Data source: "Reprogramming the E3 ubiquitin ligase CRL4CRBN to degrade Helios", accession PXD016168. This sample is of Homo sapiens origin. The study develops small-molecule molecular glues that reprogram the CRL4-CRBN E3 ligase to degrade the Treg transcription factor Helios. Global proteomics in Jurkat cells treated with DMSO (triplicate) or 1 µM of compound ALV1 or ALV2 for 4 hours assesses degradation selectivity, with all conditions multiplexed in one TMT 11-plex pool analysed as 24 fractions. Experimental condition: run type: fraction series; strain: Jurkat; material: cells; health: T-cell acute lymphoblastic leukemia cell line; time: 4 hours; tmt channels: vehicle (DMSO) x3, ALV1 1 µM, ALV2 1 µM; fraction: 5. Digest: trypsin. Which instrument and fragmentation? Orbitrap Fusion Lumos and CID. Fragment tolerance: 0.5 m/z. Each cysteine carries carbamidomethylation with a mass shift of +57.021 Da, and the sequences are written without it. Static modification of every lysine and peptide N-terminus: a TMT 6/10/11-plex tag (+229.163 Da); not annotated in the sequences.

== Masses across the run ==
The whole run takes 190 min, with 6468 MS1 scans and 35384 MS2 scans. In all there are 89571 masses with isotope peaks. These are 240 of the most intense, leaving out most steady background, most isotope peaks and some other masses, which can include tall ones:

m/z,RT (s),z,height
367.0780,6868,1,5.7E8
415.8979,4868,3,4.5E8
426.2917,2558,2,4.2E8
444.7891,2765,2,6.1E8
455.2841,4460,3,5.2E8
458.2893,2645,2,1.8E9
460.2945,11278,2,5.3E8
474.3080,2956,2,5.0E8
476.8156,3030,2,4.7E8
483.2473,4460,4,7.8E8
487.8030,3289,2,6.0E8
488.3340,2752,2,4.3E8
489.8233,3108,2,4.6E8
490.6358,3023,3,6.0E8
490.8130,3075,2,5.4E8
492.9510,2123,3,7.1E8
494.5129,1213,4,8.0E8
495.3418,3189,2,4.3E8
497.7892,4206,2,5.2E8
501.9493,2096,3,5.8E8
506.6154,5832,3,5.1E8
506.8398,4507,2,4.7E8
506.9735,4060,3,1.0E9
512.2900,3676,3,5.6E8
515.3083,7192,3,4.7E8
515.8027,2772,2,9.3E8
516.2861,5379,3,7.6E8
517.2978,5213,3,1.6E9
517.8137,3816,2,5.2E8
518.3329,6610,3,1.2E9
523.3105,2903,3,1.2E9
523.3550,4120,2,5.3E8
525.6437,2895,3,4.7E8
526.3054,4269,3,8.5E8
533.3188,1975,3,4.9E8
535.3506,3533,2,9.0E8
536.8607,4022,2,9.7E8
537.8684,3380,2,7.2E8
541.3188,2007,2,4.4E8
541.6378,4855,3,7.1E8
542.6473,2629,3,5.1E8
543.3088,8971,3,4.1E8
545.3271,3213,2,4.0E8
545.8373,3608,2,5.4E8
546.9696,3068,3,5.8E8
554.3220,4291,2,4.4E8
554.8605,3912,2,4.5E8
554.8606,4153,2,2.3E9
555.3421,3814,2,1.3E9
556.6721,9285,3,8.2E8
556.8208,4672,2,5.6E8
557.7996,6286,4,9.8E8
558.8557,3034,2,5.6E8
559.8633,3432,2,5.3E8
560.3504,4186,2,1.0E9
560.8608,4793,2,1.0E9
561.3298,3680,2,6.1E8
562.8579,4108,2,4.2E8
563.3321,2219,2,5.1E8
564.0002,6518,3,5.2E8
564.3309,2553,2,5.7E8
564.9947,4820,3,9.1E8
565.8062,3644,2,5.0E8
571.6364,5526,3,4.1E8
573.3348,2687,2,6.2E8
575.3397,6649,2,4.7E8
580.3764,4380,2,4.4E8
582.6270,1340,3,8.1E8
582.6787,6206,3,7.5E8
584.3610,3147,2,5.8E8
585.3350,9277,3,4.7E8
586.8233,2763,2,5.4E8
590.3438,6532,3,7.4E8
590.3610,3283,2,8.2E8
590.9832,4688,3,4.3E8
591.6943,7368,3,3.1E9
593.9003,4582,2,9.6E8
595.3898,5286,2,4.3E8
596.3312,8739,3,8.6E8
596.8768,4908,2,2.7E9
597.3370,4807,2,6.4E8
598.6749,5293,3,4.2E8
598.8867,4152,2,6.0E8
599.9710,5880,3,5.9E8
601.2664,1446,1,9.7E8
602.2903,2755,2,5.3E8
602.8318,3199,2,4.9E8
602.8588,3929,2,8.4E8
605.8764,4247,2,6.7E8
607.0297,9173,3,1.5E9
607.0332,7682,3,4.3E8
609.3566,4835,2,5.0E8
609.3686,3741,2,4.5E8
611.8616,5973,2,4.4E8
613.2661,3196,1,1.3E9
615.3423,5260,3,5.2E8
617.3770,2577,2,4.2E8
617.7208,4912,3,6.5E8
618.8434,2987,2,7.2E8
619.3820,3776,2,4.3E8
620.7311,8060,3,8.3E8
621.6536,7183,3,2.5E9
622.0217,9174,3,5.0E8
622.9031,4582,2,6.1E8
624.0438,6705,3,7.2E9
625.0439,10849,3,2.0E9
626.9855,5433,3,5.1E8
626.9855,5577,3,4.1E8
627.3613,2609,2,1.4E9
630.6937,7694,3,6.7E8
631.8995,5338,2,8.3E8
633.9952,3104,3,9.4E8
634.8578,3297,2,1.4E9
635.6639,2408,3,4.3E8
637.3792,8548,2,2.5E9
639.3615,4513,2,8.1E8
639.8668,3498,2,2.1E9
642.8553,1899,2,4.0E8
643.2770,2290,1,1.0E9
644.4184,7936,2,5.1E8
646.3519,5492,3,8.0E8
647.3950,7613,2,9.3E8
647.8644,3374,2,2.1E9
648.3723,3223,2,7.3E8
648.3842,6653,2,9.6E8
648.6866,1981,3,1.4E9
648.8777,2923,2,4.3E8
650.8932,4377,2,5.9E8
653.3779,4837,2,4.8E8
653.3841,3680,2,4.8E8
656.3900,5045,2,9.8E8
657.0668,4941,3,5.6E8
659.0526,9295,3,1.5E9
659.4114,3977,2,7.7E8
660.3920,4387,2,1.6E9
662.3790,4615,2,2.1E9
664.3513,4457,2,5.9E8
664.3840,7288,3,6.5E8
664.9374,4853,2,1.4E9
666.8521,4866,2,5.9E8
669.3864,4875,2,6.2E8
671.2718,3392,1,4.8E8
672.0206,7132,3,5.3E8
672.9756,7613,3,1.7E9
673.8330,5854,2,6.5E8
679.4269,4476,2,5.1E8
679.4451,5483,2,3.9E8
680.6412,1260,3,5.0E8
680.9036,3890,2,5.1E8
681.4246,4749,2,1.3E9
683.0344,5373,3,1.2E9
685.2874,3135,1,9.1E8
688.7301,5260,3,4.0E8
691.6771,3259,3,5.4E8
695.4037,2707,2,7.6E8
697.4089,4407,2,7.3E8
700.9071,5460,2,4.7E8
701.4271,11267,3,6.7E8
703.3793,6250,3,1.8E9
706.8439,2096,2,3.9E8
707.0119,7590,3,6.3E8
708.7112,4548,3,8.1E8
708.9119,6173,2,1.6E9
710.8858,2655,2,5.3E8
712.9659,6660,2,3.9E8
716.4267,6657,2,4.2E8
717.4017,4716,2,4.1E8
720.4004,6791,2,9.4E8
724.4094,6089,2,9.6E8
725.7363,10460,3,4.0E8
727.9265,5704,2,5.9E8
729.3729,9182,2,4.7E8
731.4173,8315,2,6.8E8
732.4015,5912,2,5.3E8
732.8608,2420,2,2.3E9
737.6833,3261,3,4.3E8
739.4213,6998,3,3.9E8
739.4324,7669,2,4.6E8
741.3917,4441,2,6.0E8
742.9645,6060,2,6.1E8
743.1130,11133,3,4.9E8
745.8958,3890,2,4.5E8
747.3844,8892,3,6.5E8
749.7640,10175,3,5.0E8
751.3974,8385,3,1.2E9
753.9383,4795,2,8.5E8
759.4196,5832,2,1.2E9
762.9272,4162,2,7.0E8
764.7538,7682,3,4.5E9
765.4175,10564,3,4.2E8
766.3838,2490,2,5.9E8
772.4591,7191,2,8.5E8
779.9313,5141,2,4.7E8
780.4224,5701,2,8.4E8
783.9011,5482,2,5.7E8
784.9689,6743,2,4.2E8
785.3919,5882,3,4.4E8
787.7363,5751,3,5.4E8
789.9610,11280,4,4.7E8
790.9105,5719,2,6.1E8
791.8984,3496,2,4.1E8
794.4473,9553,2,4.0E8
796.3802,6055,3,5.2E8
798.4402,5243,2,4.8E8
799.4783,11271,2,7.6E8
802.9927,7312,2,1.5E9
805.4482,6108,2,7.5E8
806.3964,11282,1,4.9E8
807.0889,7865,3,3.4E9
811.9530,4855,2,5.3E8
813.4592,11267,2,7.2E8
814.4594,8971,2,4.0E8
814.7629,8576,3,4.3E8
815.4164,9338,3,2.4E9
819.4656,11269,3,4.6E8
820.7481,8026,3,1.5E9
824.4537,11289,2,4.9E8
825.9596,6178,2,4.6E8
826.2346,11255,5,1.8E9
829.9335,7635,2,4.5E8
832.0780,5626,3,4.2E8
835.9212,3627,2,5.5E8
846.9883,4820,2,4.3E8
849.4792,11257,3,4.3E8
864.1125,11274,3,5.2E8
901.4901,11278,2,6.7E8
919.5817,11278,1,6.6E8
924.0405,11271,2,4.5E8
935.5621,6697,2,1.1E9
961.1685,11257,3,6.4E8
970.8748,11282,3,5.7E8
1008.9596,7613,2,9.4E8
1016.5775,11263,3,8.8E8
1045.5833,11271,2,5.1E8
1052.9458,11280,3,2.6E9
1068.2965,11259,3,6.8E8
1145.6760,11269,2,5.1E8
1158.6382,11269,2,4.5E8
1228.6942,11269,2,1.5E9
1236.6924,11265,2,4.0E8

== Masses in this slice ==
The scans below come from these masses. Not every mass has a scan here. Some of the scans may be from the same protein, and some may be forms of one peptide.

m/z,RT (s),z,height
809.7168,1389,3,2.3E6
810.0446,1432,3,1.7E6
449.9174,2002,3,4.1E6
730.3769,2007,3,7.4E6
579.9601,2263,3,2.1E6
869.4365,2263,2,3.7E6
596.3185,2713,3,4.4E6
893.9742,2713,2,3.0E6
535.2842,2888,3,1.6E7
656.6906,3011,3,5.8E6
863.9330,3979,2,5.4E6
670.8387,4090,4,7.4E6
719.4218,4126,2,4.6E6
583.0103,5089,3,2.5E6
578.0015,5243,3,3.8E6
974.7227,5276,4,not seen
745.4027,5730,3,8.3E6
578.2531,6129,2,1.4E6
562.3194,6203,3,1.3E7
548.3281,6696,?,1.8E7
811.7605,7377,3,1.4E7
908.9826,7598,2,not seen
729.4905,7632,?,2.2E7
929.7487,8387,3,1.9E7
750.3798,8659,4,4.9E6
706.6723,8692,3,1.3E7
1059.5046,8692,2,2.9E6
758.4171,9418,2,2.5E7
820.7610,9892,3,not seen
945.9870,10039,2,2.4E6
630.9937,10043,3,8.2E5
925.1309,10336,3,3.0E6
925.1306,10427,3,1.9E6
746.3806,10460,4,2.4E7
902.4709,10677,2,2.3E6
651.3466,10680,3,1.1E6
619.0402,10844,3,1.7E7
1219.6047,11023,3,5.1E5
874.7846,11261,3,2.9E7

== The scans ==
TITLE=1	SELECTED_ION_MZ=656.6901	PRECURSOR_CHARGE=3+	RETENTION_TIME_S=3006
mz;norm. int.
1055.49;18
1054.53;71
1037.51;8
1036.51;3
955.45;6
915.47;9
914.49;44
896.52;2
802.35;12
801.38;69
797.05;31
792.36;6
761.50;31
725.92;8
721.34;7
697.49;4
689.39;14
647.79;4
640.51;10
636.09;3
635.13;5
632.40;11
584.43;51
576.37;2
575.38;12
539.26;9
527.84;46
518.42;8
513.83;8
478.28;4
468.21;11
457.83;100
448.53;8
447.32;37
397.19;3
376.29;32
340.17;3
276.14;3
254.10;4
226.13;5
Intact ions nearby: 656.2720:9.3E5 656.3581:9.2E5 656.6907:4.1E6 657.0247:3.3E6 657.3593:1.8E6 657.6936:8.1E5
Annotated peaks: 376.29 -> y1 +K | 447.32 -> y2 +A | 518.42 -> y3 +A | 575.38 -> y4 +G | 632.40 -> y5 +G | 689.39 -> y6 +G | 914.49 -> y9 +PGA | 457.83 -> y9^2+ | 584.43 -> y12^2+ +PGV | 801.38 -> b7 | 955.45 -> b9 +PG | 478.28 -> b9^2+ | 1054.53 -> b10 +V | 527.84 -> b10^2+ | 640.51 -> b13^2+ +PGA | 697.49 -> b15^2+ +GG | 725.92 -> b16^2+ +G | 761.50 -> b17^2+ +A | 797.05 -> b18^2+ +A | 1036.51 -> b10-18 | 1037.51 -> b10-17 | 802.35 -> b7 M+1 | 915.47 -> y9 M+1 | 1055.49 -> b10 M+1
Candidates:
* EN[Deamidated]GGGGVPGVPGAGGGAAK 90%

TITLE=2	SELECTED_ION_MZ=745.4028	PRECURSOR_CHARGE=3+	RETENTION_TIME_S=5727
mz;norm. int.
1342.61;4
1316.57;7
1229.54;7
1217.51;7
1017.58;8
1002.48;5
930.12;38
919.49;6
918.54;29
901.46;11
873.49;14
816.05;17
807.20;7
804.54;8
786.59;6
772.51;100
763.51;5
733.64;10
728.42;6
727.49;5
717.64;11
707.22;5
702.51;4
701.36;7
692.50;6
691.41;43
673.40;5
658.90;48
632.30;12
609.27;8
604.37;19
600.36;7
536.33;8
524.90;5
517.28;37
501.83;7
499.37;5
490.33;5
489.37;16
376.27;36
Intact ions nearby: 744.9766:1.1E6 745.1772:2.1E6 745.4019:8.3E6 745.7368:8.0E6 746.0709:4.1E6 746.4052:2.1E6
Annotated peaks: 376.27 -> y1 +K | 489.37 -> y2 +L | 604.37 -> y3 +D | 691.41 -> y4 +S | 804.54 -> y5 +L | 918.54 -> y6 +N | 1017.58 -> y7 +V | 517.28 -> b3 +SAE | 901.46 -> b7 | 1002.48 -> b8 +T | 501.83 -> b8^2+ | 1217.51 -> b10 +SQ | 609.27 -> b10^2+ | 1316.57 -> b11 +V | 658.90 -> b11^2+ | 772.51 -> b13^2+ +NL | 816.05 -> b14^2+ +S | 930.12 -> b16^2+ +DL | 673.40 -> y4-18 | 536.33 -> b9-18^2+ | 600.36 -> b10-18^2+ | 763.51 -> b13-18^2+ | 873.49 -> b15^2+ or a7 | 490.33 -> y2 M+1 | 692.50 -> y4 M+1 | 919.49 -> y6 M+1
Candidates:
* SAEPGTETSQVNLSDLK 99%

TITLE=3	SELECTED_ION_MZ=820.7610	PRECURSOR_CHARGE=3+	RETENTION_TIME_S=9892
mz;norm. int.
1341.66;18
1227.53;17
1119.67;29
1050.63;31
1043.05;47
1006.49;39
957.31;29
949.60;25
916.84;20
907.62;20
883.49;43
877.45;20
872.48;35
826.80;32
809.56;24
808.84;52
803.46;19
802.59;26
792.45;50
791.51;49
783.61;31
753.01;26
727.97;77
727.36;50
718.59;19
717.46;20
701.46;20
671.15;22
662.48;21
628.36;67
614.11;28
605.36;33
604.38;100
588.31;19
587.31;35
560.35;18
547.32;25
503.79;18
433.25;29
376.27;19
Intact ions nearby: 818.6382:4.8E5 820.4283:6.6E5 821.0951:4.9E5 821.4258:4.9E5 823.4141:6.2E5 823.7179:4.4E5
Annotated peaks: 376.27 -> y1 +K | 433.25 -> y2 +G | 547.32 -> y3 +N | 604.38 -> y4 +G | 717.46 -> y5 +L | 877.45 -> y6 +C | 1006.49 -> y7 +E | 503.79 -> y7^2+ | 1119.67 -> y8 +L | 701.46 -> b5 | 802.59 -> b6 +T | 949.60 -> b7 +F | 1227.53 -> b9 +N[Deamidated]Y | 1341.66 -> b10 +N | 671.15 -> b10^2+ | 727.97 -> b11^2+ +L | 792.45 -> b12^2+ +E | 872.48 -> b13^2+ +C | 957.31 -> b15^2+ +LG | 1043.05 -> b17^2+ +NG | 587.31 -> y4-17 | 662.48 -> b10-18^2+ | 783.61 -> b12-18^2+ | 560.35 -> a4 or y8^2+ | 605.36 -> y4 M+1
Candidates:
* AGTELTFN[Deamidated]YNLECLGNGK 60%
* AGTELTFNYN[Deamidated]LECLGNGK 15%
* AGTELTFNYNLECLGNGK with an M+1 precursor 15%
A deamidated peptide is hard to tell from a heavier isotope of the unmodified one.

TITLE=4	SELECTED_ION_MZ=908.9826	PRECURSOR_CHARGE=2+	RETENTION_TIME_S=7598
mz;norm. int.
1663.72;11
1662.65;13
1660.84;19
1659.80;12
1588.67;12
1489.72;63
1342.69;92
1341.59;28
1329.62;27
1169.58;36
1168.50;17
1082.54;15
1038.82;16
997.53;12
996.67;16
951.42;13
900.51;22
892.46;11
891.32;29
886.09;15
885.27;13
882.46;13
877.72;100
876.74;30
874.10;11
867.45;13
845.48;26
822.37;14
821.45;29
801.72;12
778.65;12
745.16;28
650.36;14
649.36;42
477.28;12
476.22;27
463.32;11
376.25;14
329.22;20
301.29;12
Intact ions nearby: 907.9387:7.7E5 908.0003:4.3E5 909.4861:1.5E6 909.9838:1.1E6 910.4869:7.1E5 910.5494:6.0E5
Annotated peaks: 376.25 -> y1 +K | 463.32 -> y2 +S | 649.36 -> y4 +VS | 821.45 -> y6 +GD | 1341.59 -> y10 | 745.16 -> y11^2+ +F | 329.22 -> b1 +V | 476.22 -> b2 +F | 867.45 -> b5 +PYM | 1168.50 -> b8 +EGD | 301.29 -> a1 | 477.28 -> b2 M+1 | 650.36 -> y4 M+1 | 822.37 -> y6 M+1
Candidates:
* VFPYMEGDVSSK 99%

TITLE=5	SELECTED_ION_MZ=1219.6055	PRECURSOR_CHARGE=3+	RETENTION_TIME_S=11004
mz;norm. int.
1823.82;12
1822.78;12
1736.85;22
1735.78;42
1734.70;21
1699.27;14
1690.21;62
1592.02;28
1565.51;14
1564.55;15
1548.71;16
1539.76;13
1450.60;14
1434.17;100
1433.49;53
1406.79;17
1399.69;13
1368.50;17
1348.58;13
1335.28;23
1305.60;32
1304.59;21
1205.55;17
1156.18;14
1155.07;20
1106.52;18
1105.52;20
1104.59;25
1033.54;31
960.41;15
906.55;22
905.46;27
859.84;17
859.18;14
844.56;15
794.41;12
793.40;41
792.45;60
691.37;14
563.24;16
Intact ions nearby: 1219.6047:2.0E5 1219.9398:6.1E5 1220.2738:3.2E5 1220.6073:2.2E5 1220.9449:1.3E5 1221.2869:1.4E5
Annotated peaks: 563.24 -> y5 | 691.37 -> y6 +Q | 792.45 -> y7 +T | 905.46 -> y8 +I | 1033.54 -> y9 +Q | 1104.59 -> y10 +A | 1348.58 -> y12 +DE | 844.56 -> b6 | 1205.55 -> b9 +DFV | 1304.59 -> b10 +V | 1155.07 -> b20^2+ | 1433.49 -> b25^2+ | 1105.52 -> y10 M+1
Candidates:
* STESPIDFVVTDTISGSQNTDEAQITQSTISR 90%

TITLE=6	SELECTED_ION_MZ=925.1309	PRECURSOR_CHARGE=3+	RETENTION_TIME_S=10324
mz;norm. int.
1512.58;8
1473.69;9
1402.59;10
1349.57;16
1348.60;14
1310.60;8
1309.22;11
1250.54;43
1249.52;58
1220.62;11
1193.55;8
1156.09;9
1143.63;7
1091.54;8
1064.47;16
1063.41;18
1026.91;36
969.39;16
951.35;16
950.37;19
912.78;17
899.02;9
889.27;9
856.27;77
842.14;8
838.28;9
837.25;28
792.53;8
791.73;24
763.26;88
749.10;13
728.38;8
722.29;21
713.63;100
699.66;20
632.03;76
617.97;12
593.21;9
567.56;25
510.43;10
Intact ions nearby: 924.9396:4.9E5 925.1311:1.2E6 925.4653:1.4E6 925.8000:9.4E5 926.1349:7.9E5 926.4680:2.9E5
Annotated peaks: 593.21 -> y4 | 722.29 -> y5 +E | 837.25 -> y6 +D | 950.37 -> y7 +I | 1063.41 -> y8 +L | 1249.52 -> y10 +GE | 1348.60 -> y11 +V | 510.43 -> b5^2+ | 567.56 -> b6^2+ +N | 632.03 -> b7^2+ +E | 713.63 -> b8^2+ +Y | 763.26 -> b9^2+ +V | 791.73 -> b10^2+ +G | 856.27 -> b11^2+ +E | 912.78 -> b12^2+ +L | 969.39 -> b13^2+ +I | 1026.91 -> b14^2+ +D | 1091.54 -> b15^2+ +E | 1156.09 -> b16^2+ +E | 838.28 -> y6 M+1 | 1250.54 -> y10 M+1
Candidates:
* KGEFVNEYVGELIDEEECR 99%

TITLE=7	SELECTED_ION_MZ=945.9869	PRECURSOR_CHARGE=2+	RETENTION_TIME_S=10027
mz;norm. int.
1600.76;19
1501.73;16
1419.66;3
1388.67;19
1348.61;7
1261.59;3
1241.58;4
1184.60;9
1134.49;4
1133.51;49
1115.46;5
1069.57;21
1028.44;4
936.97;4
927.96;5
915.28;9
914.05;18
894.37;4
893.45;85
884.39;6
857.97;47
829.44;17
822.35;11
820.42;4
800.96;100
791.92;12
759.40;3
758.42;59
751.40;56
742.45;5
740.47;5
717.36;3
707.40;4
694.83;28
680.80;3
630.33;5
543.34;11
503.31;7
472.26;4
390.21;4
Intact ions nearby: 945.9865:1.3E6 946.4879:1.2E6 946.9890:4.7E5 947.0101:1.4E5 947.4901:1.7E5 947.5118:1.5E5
Annotated peaks: 390.21 -> y5 | 503.31 -> y6 +L | 707.40 -> y8 +GF | 822.35 -> y9 +D | 1133.51 -> y12 +PDV | 1261.59 -> y13 +Q | 1348.61 -> y14 +S | 1419.66 -> y15 +A | 472.26 -> b2 +EL | 543.34 -> b3 +A | 630.33 -> b4 +S | 758.42 -> b5 +Q | 1069.57 -> b8 +PDV | 1184.60 -> b9 +D | 1241.58 -> b10 +G | 1388.67 -> b11 +F | 1501.73 -> b12 +L | 1600.76 -> b13 +V | 1115.46 -> y12-18 | 740.47 -> b5-18 | 936.97 -> precursor-18^2+ | 759.40 -> b5 M+1 | 1134.49 -> y12 M+1
Candidates:
* ELASQPDVDGFLVGGAS 99%

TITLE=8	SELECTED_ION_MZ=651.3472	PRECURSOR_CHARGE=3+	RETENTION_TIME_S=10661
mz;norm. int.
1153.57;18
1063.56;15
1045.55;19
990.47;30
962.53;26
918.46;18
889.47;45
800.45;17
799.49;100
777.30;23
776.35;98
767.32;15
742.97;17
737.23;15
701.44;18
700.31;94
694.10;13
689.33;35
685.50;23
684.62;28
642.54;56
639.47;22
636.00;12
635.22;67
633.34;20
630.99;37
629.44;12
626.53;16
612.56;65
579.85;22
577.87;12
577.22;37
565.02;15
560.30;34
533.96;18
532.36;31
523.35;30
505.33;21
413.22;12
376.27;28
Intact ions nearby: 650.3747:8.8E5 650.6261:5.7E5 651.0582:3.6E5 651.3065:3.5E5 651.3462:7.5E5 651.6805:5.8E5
Annotated peaks: 413.22 -> y3 +THR | 560.30 -> y4 +F | 689.33 -> y5 +E | 776.35 -> y6 +S | 990.47 -> y8 +TL | 1153.57 -> y9 +Y | 577.22 -> y9^2+ | 629.44 -> b4 | 700.31 -> b5 +A | 799.49 -> b6 +V | 962.53 -> b7 +Y | 1063.56 -> b8 +T | 532.36 -> b8^2+ | 1045.55 -> b8-18 | 579.85 -> b9-18^2+ | 523.35 -> b8-18^2+ or y13^3+ | 889.47 -> y7 or b14^2+ | 701.44 -> b5 M+1 | 777.30 -> y6 M+1 | 800.45 -> b6 M+1
Candidates:
* VGWGAVYTLSEFTHR 99%

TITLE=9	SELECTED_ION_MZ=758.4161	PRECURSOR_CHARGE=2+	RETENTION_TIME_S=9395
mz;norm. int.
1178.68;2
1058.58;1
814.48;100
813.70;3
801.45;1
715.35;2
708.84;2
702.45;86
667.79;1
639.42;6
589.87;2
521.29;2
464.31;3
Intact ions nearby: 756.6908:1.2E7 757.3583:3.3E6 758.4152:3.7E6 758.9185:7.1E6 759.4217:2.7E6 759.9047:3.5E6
Annotated peaks: 702.45 -> y7 | 801.45 -> y8 +V | 715.35 -> b5 | 814.48 -> b6 +V | 1178.68 -> b10
Candidates:
* GEEVAVPPGLVGY 90%

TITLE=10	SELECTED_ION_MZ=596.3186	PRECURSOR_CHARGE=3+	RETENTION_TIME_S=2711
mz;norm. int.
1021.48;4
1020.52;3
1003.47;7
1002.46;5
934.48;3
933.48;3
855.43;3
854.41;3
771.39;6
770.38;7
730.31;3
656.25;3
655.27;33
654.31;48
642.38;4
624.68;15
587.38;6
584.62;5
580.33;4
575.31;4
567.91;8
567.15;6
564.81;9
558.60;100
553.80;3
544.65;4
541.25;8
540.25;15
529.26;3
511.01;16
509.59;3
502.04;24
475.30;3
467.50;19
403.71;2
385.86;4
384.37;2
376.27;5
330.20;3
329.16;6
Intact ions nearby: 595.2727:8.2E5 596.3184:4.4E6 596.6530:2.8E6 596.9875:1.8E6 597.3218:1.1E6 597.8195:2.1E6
Annotated peaks: 329.16 -> y3 +PGR | 540.25 -> y5 +PN | 654.31 -> y7 +GG | 854.41 -> y9 +SI | 529.26 -> b3 +NGQ | 642.38 -> b4 +I | 770.38 -> b5 +Q | 933.48 -> b6 +Y | 467.50 -> b6^2+ | 1020.52 -> b7 +S | 511.01 -> b7^2+ | 624.68 -> b10^2+ +IGG | 1002.46 -> b7-18 | 1003.47 -> b7-17 | 502.04 -> b7-18^2+ | 558.60 -> b8-18^2+
Candidates:
* NGQIQYSIGGPNPGR 99%

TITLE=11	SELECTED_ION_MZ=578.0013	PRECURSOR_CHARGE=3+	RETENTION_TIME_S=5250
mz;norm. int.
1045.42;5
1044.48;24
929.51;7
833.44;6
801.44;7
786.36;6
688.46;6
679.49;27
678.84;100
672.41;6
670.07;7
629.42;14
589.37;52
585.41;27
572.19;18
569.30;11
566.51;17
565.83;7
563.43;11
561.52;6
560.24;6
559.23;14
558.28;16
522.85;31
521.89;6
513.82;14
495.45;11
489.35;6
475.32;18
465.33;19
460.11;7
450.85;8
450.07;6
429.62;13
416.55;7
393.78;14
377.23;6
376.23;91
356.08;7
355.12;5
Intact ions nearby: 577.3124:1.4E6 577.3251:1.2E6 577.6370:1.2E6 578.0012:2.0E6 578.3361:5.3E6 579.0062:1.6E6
Annotated peaks: 376.23 -> y1 +K | 475.32 -> y2 +V | 589.37 -> y3 +N | 688.46 -> y4 +V | 585.41 -> b3 +ELI | 672.41 -> b4 +S | 801.44 -> b5 +E | 929.51 -> b7 +GA | 465.33 -> b7^2+ | 1044.48 -> b8 +D | 522.85 -> b8^2+ | 629.42 -> b10^2+ +VN | 678.84 -> b11^2+ +V | 786.36 -> y5-17 | 521.89 -> y8-18^2+ | 513.82 -> b8-18^2+ | 563.43 -> b9-18^2+ | 377.23 -> y1 M+1 | 1045.42 -> b8 M+1
Candidates:
* ELISEGADVNVK 99%

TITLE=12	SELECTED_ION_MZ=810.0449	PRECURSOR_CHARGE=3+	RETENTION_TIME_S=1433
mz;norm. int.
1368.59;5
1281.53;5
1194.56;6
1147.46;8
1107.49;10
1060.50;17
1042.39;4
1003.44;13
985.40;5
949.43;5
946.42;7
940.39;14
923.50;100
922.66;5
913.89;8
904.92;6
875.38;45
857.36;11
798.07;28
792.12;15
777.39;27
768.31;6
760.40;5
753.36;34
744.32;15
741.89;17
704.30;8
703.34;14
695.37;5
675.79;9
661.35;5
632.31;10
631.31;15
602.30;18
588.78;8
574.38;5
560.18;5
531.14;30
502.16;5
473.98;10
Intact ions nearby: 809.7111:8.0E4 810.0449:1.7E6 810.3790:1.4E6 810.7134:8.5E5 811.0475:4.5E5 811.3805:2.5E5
Annotated peaks: 602.30 -> y8 | 703.34 -> y9 +T | 760.40 -> y10 +G | 875.38 -> y11 +N[Deamidated] | 946.42 -> y12 +A | 473.98 -> y12^2+ | 1003.44 -> y13 +G | 502.16 -> y13^2+ | 1060.50 -> y14 +G | 1147.46 -> y15 +S | 574.38 -> y15^2+ | 661.35 -> y17^2+ +SS | 753.36 -> y19^2+ +PS | 695.37 -> b5 | 923.50 -> b7 +DL | 1107.49 -> b9 +PS | 1194.56 -> b10 +S | 1281.53 -> b11 +S | 1368.59 -> b12 +S | 741.89 -> b14^2+ +GG | 777.39 -> b15^2+ +A | 913.89 -> b18^2+ +N[Deamidated]GT | 949.43 -> b19^2+ +A | 857.36 -> y11-18 | 985.40 -> y13-18 | 1042.39 -> y14-18 | 744.32 -> y19-18^2+ | 768.31 -> b15-18^2+ | 904.92 -> b18-18^2+ | 940.39 -> b19-18^2+ | 531.14 -> y7 or y14^2+
Candidates:
* AYSGSDLPSSSSGGAN[Deamidated]GTAGGGGGAR 95%

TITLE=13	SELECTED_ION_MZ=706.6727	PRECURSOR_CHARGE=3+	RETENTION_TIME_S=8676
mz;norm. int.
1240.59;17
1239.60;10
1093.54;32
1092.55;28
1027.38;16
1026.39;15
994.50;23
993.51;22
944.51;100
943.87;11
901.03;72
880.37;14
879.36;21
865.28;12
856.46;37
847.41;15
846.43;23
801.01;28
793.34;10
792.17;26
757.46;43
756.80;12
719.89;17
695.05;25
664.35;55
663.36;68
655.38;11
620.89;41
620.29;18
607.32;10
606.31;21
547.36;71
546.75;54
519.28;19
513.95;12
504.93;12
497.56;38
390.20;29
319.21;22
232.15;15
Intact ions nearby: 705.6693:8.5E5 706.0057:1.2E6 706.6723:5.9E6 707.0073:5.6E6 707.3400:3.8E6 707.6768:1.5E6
Annotated peaks: 232.15 -> y2 +GR | 319.21 -> y3 +S | 390.20 -> y4 +A | 519.28 -> y5 +E | 606.31 -> y6 +S | 663.36 -> y7 +G | 879.36 -> y9 +SE | 1026.39 -> y10 +F | 513.95 -> y10^2+ | 846.43 -> b5 | 993.51 -> b6 +F | 1092.55 -> b7 +V | 546.75 -> b7^2+ | 1239.60 -> b8 +F | 620.29 -> b8^2+ | 756.80 -> b11^2+ +SEG | 865.28 -> b13^2+ +SE | 943.87 -> b15^2+ +AS | 504.93 -> y10-18^2+ | 607.32 -> y6 M+1 | 847.41 -> b5 M+1 | 880.37 -> y9 M+1
Candidates:
* VCEVEFVFSEGSEASGR 99%

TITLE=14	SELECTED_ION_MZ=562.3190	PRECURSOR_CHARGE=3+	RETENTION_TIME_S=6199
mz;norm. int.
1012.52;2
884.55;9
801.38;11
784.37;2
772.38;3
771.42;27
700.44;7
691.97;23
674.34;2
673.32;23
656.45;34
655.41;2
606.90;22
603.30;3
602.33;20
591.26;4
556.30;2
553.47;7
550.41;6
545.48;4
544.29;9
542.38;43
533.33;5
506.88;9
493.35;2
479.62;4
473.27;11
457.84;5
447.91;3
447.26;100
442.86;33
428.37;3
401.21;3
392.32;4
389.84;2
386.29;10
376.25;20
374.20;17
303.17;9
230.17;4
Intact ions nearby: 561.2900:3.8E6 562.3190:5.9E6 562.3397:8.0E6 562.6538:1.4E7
Annotated peaks: 303.17 -> y2 +QR | 374.20 -> y3 +A | 473.27 -> y4 +V | 602.33 -> y5 +E | 673.32 -> y6 +A | 801.38 -> y7 +Q | 401.21 -> y7^2+ | 457.84 -> y8^2+ +L | 493.35 -> y9^2+ +A | 700.44 -> b4 | 771.42 -> b5 +A | 386.29 -> b5^2+ | 884.55 -> b6 +L | 442.86 -> b6^2+ | 1012.52 -> b7 +Q | 506.88 -> b7^2+ | 542.38 -> b8^2+ +A | 606.90 -> b9^2+ +E | 656.45 -> b10^2+ +V | 691.97 -> b11^2+ +A | 784.37 -> y7-17 | 392.32 -> y7-18^2+ | 533.33 -> b8-18^2+ | 603.30 -> y5 M+1 | 674.34 -> y6 M+1 | 772.38 -> b5 M+1
Candidates:
* EEVLALQAEVAQR 99%

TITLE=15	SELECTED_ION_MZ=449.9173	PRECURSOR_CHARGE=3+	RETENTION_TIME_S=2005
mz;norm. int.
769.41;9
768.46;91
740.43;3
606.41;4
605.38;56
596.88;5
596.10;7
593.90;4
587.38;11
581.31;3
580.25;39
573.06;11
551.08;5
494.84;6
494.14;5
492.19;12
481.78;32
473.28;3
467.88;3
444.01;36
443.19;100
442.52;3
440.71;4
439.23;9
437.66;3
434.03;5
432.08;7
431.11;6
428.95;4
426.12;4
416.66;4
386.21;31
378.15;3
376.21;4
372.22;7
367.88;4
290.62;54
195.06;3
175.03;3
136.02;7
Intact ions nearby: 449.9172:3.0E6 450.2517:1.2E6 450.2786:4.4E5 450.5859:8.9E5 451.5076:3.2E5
Annotated peaks: 175.03 -> y1 +R | 386.21 -> y3 +PN | 443.19 -> y4 +G | 580.25 -> y5 +H | 290.62 -> y5^2+ | 372.22 -> y6^2+ +Y | 492.19 -> b2 +VY | 605.38 -> b3 +L | 768.46 -> b4 +Y | 481.78 -> b6^2+ +HG | 587.38 -> b3-18 or b8^2+ | 136.02 -> immonium Y | 444.01 -> y4 M+1 | 581.31 -> y5 M+1 | 606.41 -> b3 M+1 | 769.41 -> b4 M+1
Candidates:
* VYLYHGPNR 99%

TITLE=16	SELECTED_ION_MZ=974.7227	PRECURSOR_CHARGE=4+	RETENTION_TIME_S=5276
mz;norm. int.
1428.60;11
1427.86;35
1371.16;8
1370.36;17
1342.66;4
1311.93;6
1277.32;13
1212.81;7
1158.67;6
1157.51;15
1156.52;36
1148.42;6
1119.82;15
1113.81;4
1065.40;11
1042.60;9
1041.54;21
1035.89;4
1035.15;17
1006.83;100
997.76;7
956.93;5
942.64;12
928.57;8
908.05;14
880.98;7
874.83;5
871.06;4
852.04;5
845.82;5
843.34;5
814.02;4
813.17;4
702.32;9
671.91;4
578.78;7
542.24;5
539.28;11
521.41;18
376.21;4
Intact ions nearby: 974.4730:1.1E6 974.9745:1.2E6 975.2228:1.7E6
Annotated peaks: none
Candidates: unassigned

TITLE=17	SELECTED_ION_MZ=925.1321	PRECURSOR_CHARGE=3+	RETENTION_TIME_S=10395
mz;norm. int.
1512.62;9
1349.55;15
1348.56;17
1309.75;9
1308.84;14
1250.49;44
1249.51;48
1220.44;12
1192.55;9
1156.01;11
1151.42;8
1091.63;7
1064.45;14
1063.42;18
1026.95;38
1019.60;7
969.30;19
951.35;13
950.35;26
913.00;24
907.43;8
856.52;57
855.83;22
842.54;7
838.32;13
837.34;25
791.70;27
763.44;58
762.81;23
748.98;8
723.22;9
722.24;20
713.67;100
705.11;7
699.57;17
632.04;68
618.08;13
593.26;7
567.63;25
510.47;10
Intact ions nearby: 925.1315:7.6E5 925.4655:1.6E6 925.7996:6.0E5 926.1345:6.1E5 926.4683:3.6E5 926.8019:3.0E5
The same precursor as scan 6. Shared peaks include that scan's b16^2+, y4, y5, y6, y7, y8, y10 and y11.
Annotated peaks: 593.26 -> y4 | 722.24 -> y5 +E | 837.34 -> y6 +D | 950.35 -> y7 +I | 1063.42 -> y8 +L | 1192.55 -> y9 +E | 1249.51 -> y10 +G | 1348.56 -> y11 +V | 1019.60 -> b5 | 510.47 -> b5^2+ | 567.63 -> b6^2+ +N | 632.04 -> b7^2+ +E | 713.67 -> b8^2+ +Y | 762.81 -> b9^2+ +V | 791.70 -> b10^2+ +G | 855.83 -> b11^2+ +E | 913.00 -> b12^2+ +L | 969.30 -> b13^2+ +I | 1026.95 -> b14^2+ +D | 1156.01 -> b16^2+ +EE | 1220.44 -> b17^2+ +E | 723.22 -> y5 M+1 | 838.32 -> y6 M+1 | 951.35 -> y7 M+1 | 1064.45 -> y8 M+1 | 1250.49 -> y10 M+1 | 1349.55 -> y11 M+1
Candidates:
* KGEFVNEYVGELIDEEECR 99%

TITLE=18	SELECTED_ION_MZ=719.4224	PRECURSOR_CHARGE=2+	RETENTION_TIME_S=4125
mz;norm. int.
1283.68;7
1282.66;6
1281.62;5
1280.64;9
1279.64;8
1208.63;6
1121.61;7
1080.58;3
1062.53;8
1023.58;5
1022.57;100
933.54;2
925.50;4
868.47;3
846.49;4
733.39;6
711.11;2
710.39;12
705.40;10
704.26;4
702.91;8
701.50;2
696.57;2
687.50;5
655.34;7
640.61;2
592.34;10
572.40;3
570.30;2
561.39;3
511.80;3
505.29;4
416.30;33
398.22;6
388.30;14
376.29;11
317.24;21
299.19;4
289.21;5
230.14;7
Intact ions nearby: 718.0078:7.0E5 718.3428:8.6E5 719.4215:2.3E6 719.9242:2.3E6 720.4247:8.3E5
Annotated peaks: 376.29 -> y1 +K | 505.29 -> y2 +E | 592.34 -> y3 +S | 705.40 -> y4 +L | 868.47 -> y5 +Y | 925.50 -> y6 +G | 1022.57 -> y7 +P | 511.80 -> y7^2+ | 1121.61 -> y8 +V | 561.39 -> y8^2+ | 317.24 -> b1 +S | 416.30 -> b2 +V | 570.30 -> b4 +PG | 733.39 -> b5 +Y | 846.49 -> b6 +L | 933.54 -> b7 +S | 1062.53 -> b8 +E | 687.50 -> y4-18 | 398.22 -> b2-18 | 289.21 -> a1 | 388.30 -> a2 | 710.39 -> precursor-18^2+ | 1023.58 -> y7 M+1
Candidates:
* SVPGYLSEK 99%

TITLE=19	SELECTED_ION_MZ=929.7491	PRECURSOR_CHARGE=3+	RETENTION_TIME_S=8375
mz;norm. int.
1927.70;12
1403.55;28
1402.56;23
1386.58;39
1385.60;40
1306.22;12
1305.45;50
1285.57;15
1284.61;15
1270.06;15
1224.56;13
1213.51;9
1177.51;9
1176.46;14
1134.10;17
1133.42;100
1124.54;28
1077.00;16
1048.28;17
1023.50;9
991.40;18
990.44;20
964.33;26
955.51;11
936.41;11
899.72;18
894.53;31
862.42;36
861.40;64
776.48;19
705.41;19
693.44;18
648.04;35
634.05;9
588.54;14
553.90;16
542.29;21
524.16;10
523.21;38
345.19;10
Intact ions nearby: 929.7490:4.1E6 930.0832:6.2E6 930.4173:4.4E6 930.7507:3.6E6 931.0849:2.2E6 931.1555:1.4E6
Annotated peaks: 523.21 -> y4 | 861.40 -> y8 | 990.44 -> y9 +E | 1176.46 -> y11 +GE | 1305.45 -> y12 +E | 1402.56 -> y13 +P | 542.29 -> b3 +QAL | 705.41 -> b4 +Y | 776.48 -> b5 +A | 936.41 -> b6 +C | 1023.50 -> b7 +S | 1124.54 -> b8 +T | 1284.61 -> b9 +C | 1385.60 -> b10 +T | 899.72 -> b14^2+ | 964.33 -> b15^2+ +E | 1048.28 -> b17^2+ +PA | 1133.42 -> b19^2+ +GI | 1213.51 -> b20^2+ +C | 1270.06 -> b21^2+ +L | 345.19 -> y3-18 | 693.44 -> y6 or b10^2+ | 524.16 -> y4 M+1 | 862.42 -> y8 M+1 | 1177.51 -> y11 M+1 | 1285.57 -> b9 M+1 | 1386.58 -> b10 M+1
Candidates:
* QALYACSTCTPEGEEPAGICLAC 99%

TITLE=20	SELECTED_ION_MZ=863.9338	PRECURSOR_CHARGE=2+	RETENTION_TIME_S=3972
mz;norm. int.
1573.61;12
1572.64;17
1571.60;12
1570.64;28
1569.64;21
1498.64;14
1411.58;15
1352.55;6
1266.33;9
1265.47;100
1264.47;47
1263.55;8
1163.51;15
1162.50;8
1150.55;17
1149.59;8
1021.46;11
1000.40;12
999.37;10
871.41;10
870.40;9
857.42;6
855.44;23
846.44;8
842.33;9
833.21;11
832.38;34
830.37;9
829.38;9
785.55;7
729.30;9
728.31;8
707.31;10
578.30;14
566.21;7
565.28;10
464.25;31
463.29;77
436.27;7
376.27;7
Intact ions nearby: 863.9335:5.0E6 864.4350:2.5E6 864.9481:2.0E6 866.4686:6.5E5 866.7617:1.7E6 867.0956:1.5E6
Annotated peaks: 376.27 -> y1 +K | 463.29 -> y2 +S | 578.30 -> y3 +D | 707.31 -> y4 +E | 870.40 -> y5 +Y | 999.37 -> y6 +E | 1162.50 -> y7 +Y | 1263.55 -> y8 +T | 565.28 -> b3 +SFT | 728.31 -> b4 +Y | 857.42 -> b5 +E | 1149.59 -> b7 +YE | 1264.47 -> b8 +D | 436.27 -> a2 | 829.38 -> a5
Candidates:
* SFTYEYEDSK 99%

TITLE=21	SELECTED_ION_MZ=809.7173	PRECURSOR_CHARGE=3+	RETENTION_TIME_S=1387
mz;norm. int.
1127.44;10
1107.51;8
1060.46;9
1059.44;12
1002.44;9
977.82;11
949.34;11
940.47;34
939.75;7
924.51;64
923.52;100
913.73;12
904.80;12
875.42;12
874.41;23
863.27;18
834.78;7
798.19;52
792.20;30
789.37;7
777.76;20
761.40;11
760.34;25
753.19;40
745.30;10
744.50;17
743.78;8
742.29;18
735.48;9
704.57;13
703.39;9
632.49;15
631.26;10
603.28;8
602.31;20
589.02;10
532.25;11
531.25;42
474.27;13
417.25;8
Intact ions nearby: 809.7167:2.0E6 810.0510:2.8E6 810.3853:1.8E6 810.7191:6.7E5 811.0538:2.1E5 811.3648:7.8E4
Against scan 12, this peptide measures about 0.98 Da lighter. The peaks in common include that scan's b7, b9, b18^2+, y8, y9, y10 and y19^2+.
Annotated peaks: 417.25 -> y5 | 474.27 -> y6 +G | 531.25 -> y7 +G | 602.31 -> y8 +A | 703.39 -> y9 +T | 760.34 -> y10 +G | 874.41 -> y11 +N | 1002.44 -> y13 +GA | 1059.44 -> y14 +G | 753.19 -> y19^2+ | 923.52 -> b7 | 1107.51 -> b9 +PS | 834.78 -> b16^2+ | 913.73 -> b18^2+ +GT | 743.78 -> y19-18^2+ | 939.75 -> b19-18^2+ | 704.57 -> y18^2+ or b13-18^2+ | 742.29 -> y10-18 or b14^2+ | 532.25 -> y7 M+1 | 603.28 -> y8 M+1 | 761.40 -> y10 M+1 | 875.42 -> y11 M+1 | 924.51 -> b7 M+1 | 1060.46 -> y14 M+1
Candidates:
* AYSGSDLPSSSSGGANGTAGGGGGAR 90%

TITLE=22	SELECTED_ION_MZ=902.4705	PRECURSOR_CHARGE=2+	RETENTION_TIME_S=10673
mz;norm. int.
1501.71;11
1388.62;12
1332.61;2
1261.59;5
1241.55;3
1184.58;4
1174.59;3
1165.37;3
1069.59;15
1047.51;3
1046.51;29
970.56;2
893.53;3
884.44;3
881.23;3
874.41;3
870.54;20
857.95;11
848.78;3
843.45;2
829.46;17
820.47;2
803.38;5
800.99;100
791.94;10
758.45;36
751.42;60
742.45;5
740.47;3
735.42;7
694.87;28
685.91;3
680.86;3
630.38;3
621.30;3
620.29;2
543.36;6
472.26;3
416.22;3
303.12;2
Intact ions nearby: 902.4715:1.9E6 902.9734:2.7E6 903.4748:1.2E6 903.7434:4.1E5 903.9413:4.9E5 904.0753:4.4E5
Relative to scan 7, the neutral mass is about 87.03 Da lighter. Recurring here: scan 7's b3, b4, b5, b8, b9, b10, b11 and b12. Shifted by that mass: that scan's y5 to 303.12 (y4 here), y6 to 416.22 (y5 here), y8 to 620.29 (y7 here), y9 to 735.42 (y8 here), y12 to 1046.51 (y11 here).
Annotated peaks: 303.12 -> y4 | 416.22 -> y5 +L | 620.29 -> y7 +GF | 735.42 -> y8 +D | 1046.51 -> y11 +PDV | 1174.59 -> y12 +Q | 1261.59 -> y13 +S | 1332.61 -> y14 +A | 472.26 -> b2 +EL | 543.36 -> b3 +A | 630.38 -> b4 +S | 758.45 -> b5 +Q | 970.56 -> b7 +PD | 1069.59 -> b8 +V | 1184.58 -> b9 +D | 1241.55 -> b10 +G | 1388.62 -> b11 +F | 1501.71 -> b12 +L | 740.47 -> b5-18 | 893.53 -> precursor-18^2+ | 1047.51 -> y11 M+1
Candidates:
* ELASQPDVDGFLVGGA 99%

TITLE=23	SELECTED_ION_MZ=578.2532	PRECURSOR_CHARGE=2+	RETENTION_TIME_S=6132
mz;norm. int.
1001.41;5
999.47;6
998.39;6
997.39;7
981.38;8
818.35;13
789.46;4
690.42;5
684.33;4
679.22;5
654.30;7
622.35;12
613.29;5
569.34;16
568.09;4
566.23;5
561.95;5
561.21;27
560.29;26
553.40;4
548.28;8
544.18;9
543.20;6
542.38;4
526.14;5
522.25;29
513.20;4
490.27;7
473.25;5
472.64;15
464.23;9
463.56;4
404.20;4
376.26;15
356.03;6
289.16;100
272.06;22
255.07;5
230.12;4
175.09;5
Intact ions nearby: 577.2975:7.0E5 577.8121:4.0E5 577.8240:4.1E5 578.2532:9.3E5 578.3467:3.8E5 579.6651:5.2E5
Annotated peaks: none
Candidates: no confident match

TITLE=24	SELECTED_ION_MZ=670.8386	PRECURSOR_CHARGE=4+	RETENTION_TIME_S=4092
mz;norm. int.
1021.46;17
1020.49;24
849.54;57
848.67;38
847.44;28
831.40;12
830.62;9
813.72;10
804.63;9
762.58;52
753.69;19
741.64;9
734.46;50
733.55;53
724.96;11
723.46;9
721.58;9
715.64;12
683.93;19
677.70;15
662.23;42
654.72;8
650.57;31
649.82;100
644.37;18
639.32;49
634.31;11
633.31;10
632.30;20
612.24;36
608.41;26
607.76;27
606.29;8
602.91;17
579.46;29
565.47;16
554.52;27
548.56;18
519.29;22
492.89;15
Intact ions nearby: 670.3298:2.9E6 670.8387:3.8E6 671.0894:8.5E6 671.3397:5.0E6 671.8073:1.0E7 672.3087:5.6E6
Annotated peaks: 519.29 -> y4 | 632.30 -> y5 +I | 733.55 -> y6 +T | 847.44 -> y7 +N | 492.89 -> y8^2+ +H | 649.82 -> y12^2+ | 762.58 -> y15^2+ +GPA | 831.40 -> y16^2+ +H | 634.31 -> b3 +CLM | 1020.49 -> b7 | 579.46 -> b8^2+ +H | 607.76 -> b9^2+ +G | 741.64 -> b12^2+ +PAV | 813.72 -> b14^2+ +SG | 612.24 -> b16^3+ +AH | 804.63 -> b14-18^2+ | 606.29 -> a3 | 633.31 -> y5 M+1 | 1021.46 -> b7 M+1
Candidates:
* CLMVTADHGPAVSGAHNTIICAR 99%

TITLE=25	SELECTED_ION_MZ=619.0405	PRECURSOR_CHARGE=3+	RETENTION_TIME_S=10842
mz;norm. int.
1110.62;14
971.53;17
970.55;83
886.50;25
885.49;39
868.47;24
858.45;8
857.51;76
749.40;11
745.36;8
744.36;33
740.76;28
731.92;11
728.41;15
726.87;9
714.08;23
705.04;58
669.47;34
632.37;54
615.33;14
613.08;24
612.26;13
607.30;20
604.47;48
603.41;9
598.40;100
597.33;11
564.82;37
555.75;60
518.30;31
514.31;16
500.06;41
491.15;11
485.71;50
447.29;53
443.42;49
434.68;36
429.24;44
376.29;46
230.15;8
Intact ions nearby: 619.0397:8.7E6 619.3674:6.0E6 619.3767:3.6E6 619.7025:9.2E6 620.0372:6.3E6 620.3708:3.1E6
Annotated peaks: 376.29 -> y1 +K | 447.29 -> y2 +A | 518.30 -> y3 +A | 632.37 -> y4 +N | 885.49 -> y7 +GT[Dehydrated]L | 443.42 -> y7^2+ | 500.06 -> y8^2+ +I | 749.40 -> y13^2+ | 615.33 -> b4 | 744.36 -> b5 +E | 857.51 -> b6 +L | 970.55 -> b7 +I | 485.71 -> b7^2+ | 514.31 -> b8^2+ +G | 1110.62 -> b9 +T[Dehydrated] | 555.75 -> b9^2+ | 669.47 -> b11^2+ +LN | 705.04 -> b12^2+ +A | 429.24 -> y2-18 | 728.41 -> y5-17 | 868.47 -> y7-17 | 597.33 -> b4-18 | 603.41 -> b10-18^2+ | 613.08 -> precursor-18^3+ | 858.45 -> b6 M+1 | 886.50 -> y7 M+1 | 971.53 -> b7 M+1
Candidates:
* QSLGELIGT[Dehydrated]LNAAK 90%

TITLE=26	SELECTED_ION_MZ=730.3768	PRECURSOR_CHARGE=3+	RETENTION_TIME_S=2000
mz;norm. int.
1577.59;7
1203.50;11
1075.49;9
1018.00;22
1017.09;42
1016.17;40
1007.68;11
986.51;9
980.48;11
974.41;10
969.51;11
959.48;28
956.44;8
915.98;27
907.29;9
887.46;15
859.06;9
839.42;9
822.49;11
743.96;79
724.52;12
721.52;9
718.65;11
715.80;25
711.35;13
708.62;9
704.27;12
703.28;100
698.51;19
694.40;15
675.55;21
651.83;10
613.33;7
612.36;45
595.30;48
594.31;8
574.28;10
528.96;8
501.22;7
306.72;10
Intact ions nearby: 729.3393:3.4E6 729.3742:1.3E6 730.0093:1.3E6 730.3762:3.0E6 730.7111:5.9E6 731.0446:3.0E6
Annotated peaks: 612.36 -> y5 | 306.72 -> y5^2+ | 711.35 -> y6 +V | 839.42 -> y7 +Q | 986.51 -> y8 +F | 651.83 -> y11^2+ +STQ | 743.96 -> y13^2+ +PS | 859.06 -> y15^2+ +TE | 915.98 -> y16^2+ +N | 574.28 -> b3 +ENT | 703.28 -> b4 +E | 887.46 -> b6 +PS | 974.41 -> b7 +S | 1075.49 -> b8 +T | 1203.50 -> b9 +Q | 1577.59 -> b12 +FQV | 959.48 -> b15^2+ +PSR | 594.31 -> y5-18 | 595.30 -> y5-17 | 694.40 -> y6-17 | 822.49 -> y7-17 | 969.51 -> y8-17 | 956.44 -> b7-18 | 724.52 -> precursor-18^3+ | 613.33 -> y5 M+1 | 704.27 -> b4 M+1
Candidates:
* ENTEPSSTQFQVPSRPR 99%

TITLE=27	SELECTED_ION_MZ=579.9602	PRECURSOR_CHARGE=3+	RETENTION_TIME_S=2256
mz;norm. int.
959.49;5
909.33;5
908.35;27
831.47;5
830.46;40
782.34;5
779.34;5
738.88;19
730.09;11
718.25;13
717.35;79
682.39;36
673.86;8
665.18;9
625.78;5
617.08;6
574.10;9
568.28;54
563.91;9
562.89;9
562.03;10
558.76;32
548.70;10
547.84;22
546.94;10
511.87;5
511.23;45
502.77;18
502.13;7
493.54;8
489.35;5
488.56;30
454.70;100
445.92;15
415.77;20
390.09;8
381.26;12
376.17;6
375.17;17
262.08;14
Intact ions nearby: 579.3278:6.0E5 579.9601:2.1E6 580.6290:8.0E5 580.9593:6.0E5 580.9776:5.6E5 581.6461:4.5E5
Annotated peaks: 262.08 -> y2 +SR | 375.17 -> y3 +I | 717.35 -> y6 +NN[Deamidated]I | 830.46 -> y7 +L | 415.77 -> y7^2+ | 959.49 -> y8 +E | 665.18 -> b5 | 779.34 -> b6 +N | 390.09 -> b6^2+ | 908.35 -> b7 +E | 454.70 -> b7^2+ | 511.23 -> b8^2+ +L | 568.28 -> b9^2+ +N | 625.78 -> b10^2+ +N[Deamidated] | 682.39 -> b11^2+ +I | 738.88 -> b12^2+ +I | 782.34 -> b13^2+ +S | 445.92 -> b7-18^2+ | 502.13 -> b8-18^2+ | 730.09 -> b12-18^2+ | 574.10 -> precursor-18^3+ | 718.25 -> y6 M+1 | 831.47 -> y7 M+1 | 909.33 -> b7 M+1
Candidates:
* SGGM[Oxidation]SNELNN[Deamidated]IISR 90%
* SGGM[Oxidation]SNELN[Deamidated]NIISR 10%
The peaks do not settle the modification site.

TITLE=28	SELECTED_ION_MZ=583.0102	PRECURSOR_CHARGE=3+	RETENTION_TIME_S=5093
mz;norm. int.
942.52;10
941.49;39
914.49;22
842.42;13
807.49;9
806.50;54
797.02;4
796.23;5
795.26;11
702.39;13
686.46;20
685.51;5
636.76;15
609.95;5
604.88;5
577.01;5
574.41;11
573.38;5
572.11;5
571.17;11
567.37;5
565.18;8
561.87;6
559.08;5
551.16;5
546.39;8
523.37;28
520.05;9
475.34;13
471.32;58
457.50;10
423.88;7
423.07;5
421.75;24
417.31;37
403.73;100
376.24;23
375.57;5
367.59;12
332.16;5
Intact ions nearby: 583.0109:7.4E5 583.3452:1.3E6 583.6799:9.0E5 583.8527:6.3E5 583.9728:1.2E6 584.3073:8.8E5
Annotated peaks: 376.24 -> y1 +K | 475.34 -> y2 +V | 546.39 -> y3 +A | 806.50 -> y5 +PY | 403.73 -> y5^2+ | 842.42 -> b5 | 421.75 -> b5^2+ | 941.49 -> b6 +V | 520.05 -> b7^2+ +P | 636.76 -> b9^2+ +YA | 686.46 -> b10^2+ +V | 471.32 -> b2 or b6^2+ | 577.01 -> precursor-18^3+ | 807.49 -> y5 M+1 | 942.52 -> b6 M+1
Candidates:
* LQDQQVPYAVK 99%

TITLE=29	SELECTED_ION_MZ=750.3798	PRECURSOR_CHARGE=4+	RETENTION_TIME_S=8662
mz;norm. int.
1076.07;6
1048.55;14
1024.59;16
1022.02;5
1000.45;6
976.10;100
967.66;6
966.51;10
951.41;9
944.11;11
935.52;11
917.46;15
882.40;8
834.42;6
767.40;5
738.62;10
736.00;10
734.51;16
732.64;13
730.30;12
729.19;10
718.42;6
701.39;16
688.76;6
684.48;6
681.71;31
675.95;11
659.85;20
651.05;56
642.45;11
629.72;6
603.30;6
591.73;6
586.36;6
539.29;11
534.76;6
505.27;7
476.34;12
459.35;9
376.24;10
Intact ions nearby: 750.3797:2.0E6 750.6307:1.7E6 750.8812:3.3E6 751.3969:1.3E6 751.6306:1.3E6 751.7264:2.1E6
Annotated peaks: 951.41 -> y8 | 476.34 -> y8^2+ | 976.10 -> y17^2+ | 651.05 -> y17^3+ | 688.76 -> y18^3+ +L | 1076.07 -> y19^2+ +S | 586.36 -> b4 | 701.39 -> b5 +D | 935.52 -> b7 +FS | 1048.55 -> b8 +L | 1024.59 -> b17^2+ | 917.46 -> b7-18
Candidates:
* SVGLDFSLPGM[Oxidation]EHVYGIPEHADNLR 85%

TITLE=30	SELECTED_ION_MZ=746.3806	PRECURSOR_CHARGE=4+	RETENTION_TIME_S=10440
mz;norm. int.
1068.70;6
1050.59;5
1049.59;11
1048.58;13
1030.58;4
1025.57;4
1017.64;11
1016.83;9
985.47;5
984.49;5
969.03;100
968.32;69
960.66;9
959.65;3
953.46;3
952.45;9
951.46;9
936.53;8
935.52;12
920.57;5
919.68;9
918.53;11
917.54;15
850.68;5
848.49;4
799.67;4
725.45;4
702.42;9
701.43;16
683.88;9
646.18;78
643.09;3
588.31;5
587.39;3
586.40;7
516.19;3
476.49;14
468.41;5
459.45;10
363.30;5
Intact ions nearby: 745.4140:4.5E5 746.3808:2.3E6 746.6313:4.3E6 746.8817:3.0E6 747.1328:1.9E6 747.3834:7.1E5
Relative to scan 29, the neutral mass is about 16.00 Da lighter. The peaks in common include scan 29's b4, b5, b7, b8, y8 and y8^2+. Moved by the same mass, divided by the ion's charge: scan 29's b17^2+ to 1016.83, y17^2+ to 968.32.
Annotated peaks: 588.31 -> y5 | 725.45 -> y6 +H | 363.30 -> y6^2+ | 951.46 -> y8 +PE | 476.49 -> y8^2+ | 968.32 -> y17^2+ | 586.40 -> b4 | 701.43 -> b5 +D | 848.49 -> b6 +F | 935.52 -> b7 +S | 1048.58 -> b8 +L | 1016.83 -> b17^2+ | 917.54 -> b7-18 | 1030.58 -> b8-18 | 587.39 -> b4 M+1 | 702.42 -> b5 M+1 | 936.53 -> b7 M+1
Candidates:
* SVGLDFSLPGMEHVYGIPEHADNLR 99%

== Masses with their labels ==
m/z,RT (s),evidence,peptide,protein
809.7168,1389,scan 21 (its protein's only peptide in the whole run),AYSGSDLPSSSSGGANGTAGGGGGAR,ZNRF2 (rests on one peptide)
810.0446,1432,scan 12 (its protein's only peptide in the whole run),AYSGSDLPSSSSGGAN[Deamidated]GTAGGGGGAR,ZNRF2 (rests on one peptide)
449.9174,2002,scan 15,VYLYHGPNR,TTF2
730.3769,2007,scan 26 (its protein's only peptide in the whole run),ENTEPSSTQFQVPSRPR,C2CD3 (rests on one peptide)
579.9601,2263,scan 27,SGGM[Oxidation]SNELNN[Deamidated]IISR (site uncertain),ACLY
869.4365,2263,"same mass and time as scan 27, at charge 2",SGGM[Oxidation]SNELNN[Deamidated]IISR (site uncertain),ACLY
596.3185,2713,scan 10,NGQIQYSIGGPNPGR,NHLRC2
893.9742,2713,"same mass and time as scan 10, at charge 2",NGQIQYSIGGPNPGR,NHLRC2
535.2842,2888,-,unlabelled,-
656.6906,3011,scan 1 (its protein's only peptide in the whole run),EN[Deamidated]GGGGVPGVPGAGGGAAK,BCL11B (rests on one peptide)
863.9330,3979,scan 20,SFTYEYEDSK,ANKRD11
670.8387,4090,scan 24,CLMVTADHGPAVSGAHNTIICAR,ACLY
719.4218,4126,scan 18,SVPGYLSEK,ANKRD11
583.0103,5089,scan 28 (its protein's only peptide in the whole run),LQDQQVPYAVK,CHI3L2 (rests on one peptide)
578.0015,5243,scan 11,ELISEGADVNVK,ANKRD11
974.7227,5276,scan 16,unlabelled,-
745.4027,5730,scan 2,SAEPGTETSQVNLSDLK,NSD1
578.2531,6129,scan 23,unlabelled,-
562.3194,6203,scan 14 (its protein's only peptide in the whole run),EEVLALQAEVAQR,MOCS3 (rests on one peptide)
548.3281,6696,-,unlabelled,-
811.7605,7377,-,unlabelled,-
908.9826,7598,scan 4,VFPYMEGDVSSK,NSD1
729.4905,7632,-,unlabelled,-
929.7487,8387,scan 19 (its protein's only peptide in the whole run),QALYACSTCTPEGEEPAGICLAC,UBR7 (rests on one peptide)
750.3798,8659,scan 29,SVGLDFSLPGM[Oxidation]EHVYGIPEHADNLR,GANAB
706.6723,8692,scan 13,VCEVEFVFSEGSEASGR,LRWD1
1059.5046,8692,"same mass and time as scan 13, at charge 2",VCEVEFVFSEGSEASGR,LRWD1
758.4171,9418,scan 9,GEEVAVPPGLVGY,RNASEH2C
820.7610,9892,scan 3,AGTELTFN[Deamidated]YNLECLGNGK (uncertain),NSD1
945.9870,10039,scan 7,ELASQPDVDGFLVGGAS,TPI1
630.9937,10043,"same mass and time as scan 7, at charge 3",ELASQPDVDGFLVGGAS,TPI1
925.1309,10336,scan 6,KGEFVNEYVGELIDEEECR,NSD1 (or a close relative)
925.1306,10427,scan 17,KGEFVNEYVGELIDEEECR,NSD1 (or a close relative)
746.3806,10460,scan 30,SVGLDFSLPGMEHVYGIPEHADNLR,GANAB
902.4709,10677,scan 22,ELASQPDVDGFLVGGA,TPI1
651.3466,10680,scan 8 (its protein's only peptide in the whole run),VGWGAVYTLSEFTHR,NTAQ1 (rests on one peptide)
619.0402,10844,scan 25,QSLGELIGT[Dehydrated]LNAAK,TPI1
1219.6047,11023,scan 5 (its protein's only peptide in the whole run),STESPIDFVVTDTISGSQNTDEAQITQSTISR,PELI2 (rests on one peptide)
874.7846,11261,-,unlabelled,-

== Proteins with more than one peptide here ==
- Scans 2, 3, 4, 6 and 17: 4 peptides of Histone-lysine N-methyltransferase, H3 lysine-36 specific (NSD1, Q96L73). These scans cover residues 718-734, 1812-1823, 1964-1982 and 2050-2067 of its 2696 residues. 1 of the peptides could also come from a close relative.
- Scans 7, 22 and 25: 3 peptides of Triosephosphate isomerase (TPI1, P60174). These scans cover residues 20-33 and 220-236 of its 249 residues.
- Scans 11, 18 and 20: 3 peptides of Ankyrin repeat domain-containing protein 11 (ANKRD11, Q6UB99). These scans cover residues 186-197, 656-665 and 929-937 of its 2663 residues.
- Scans 24 and 27: 2 peptides of ATP-citrate synthase (ACLY, P53396). These scans cover residues 663-676 and 893-915 of its 1101 residues.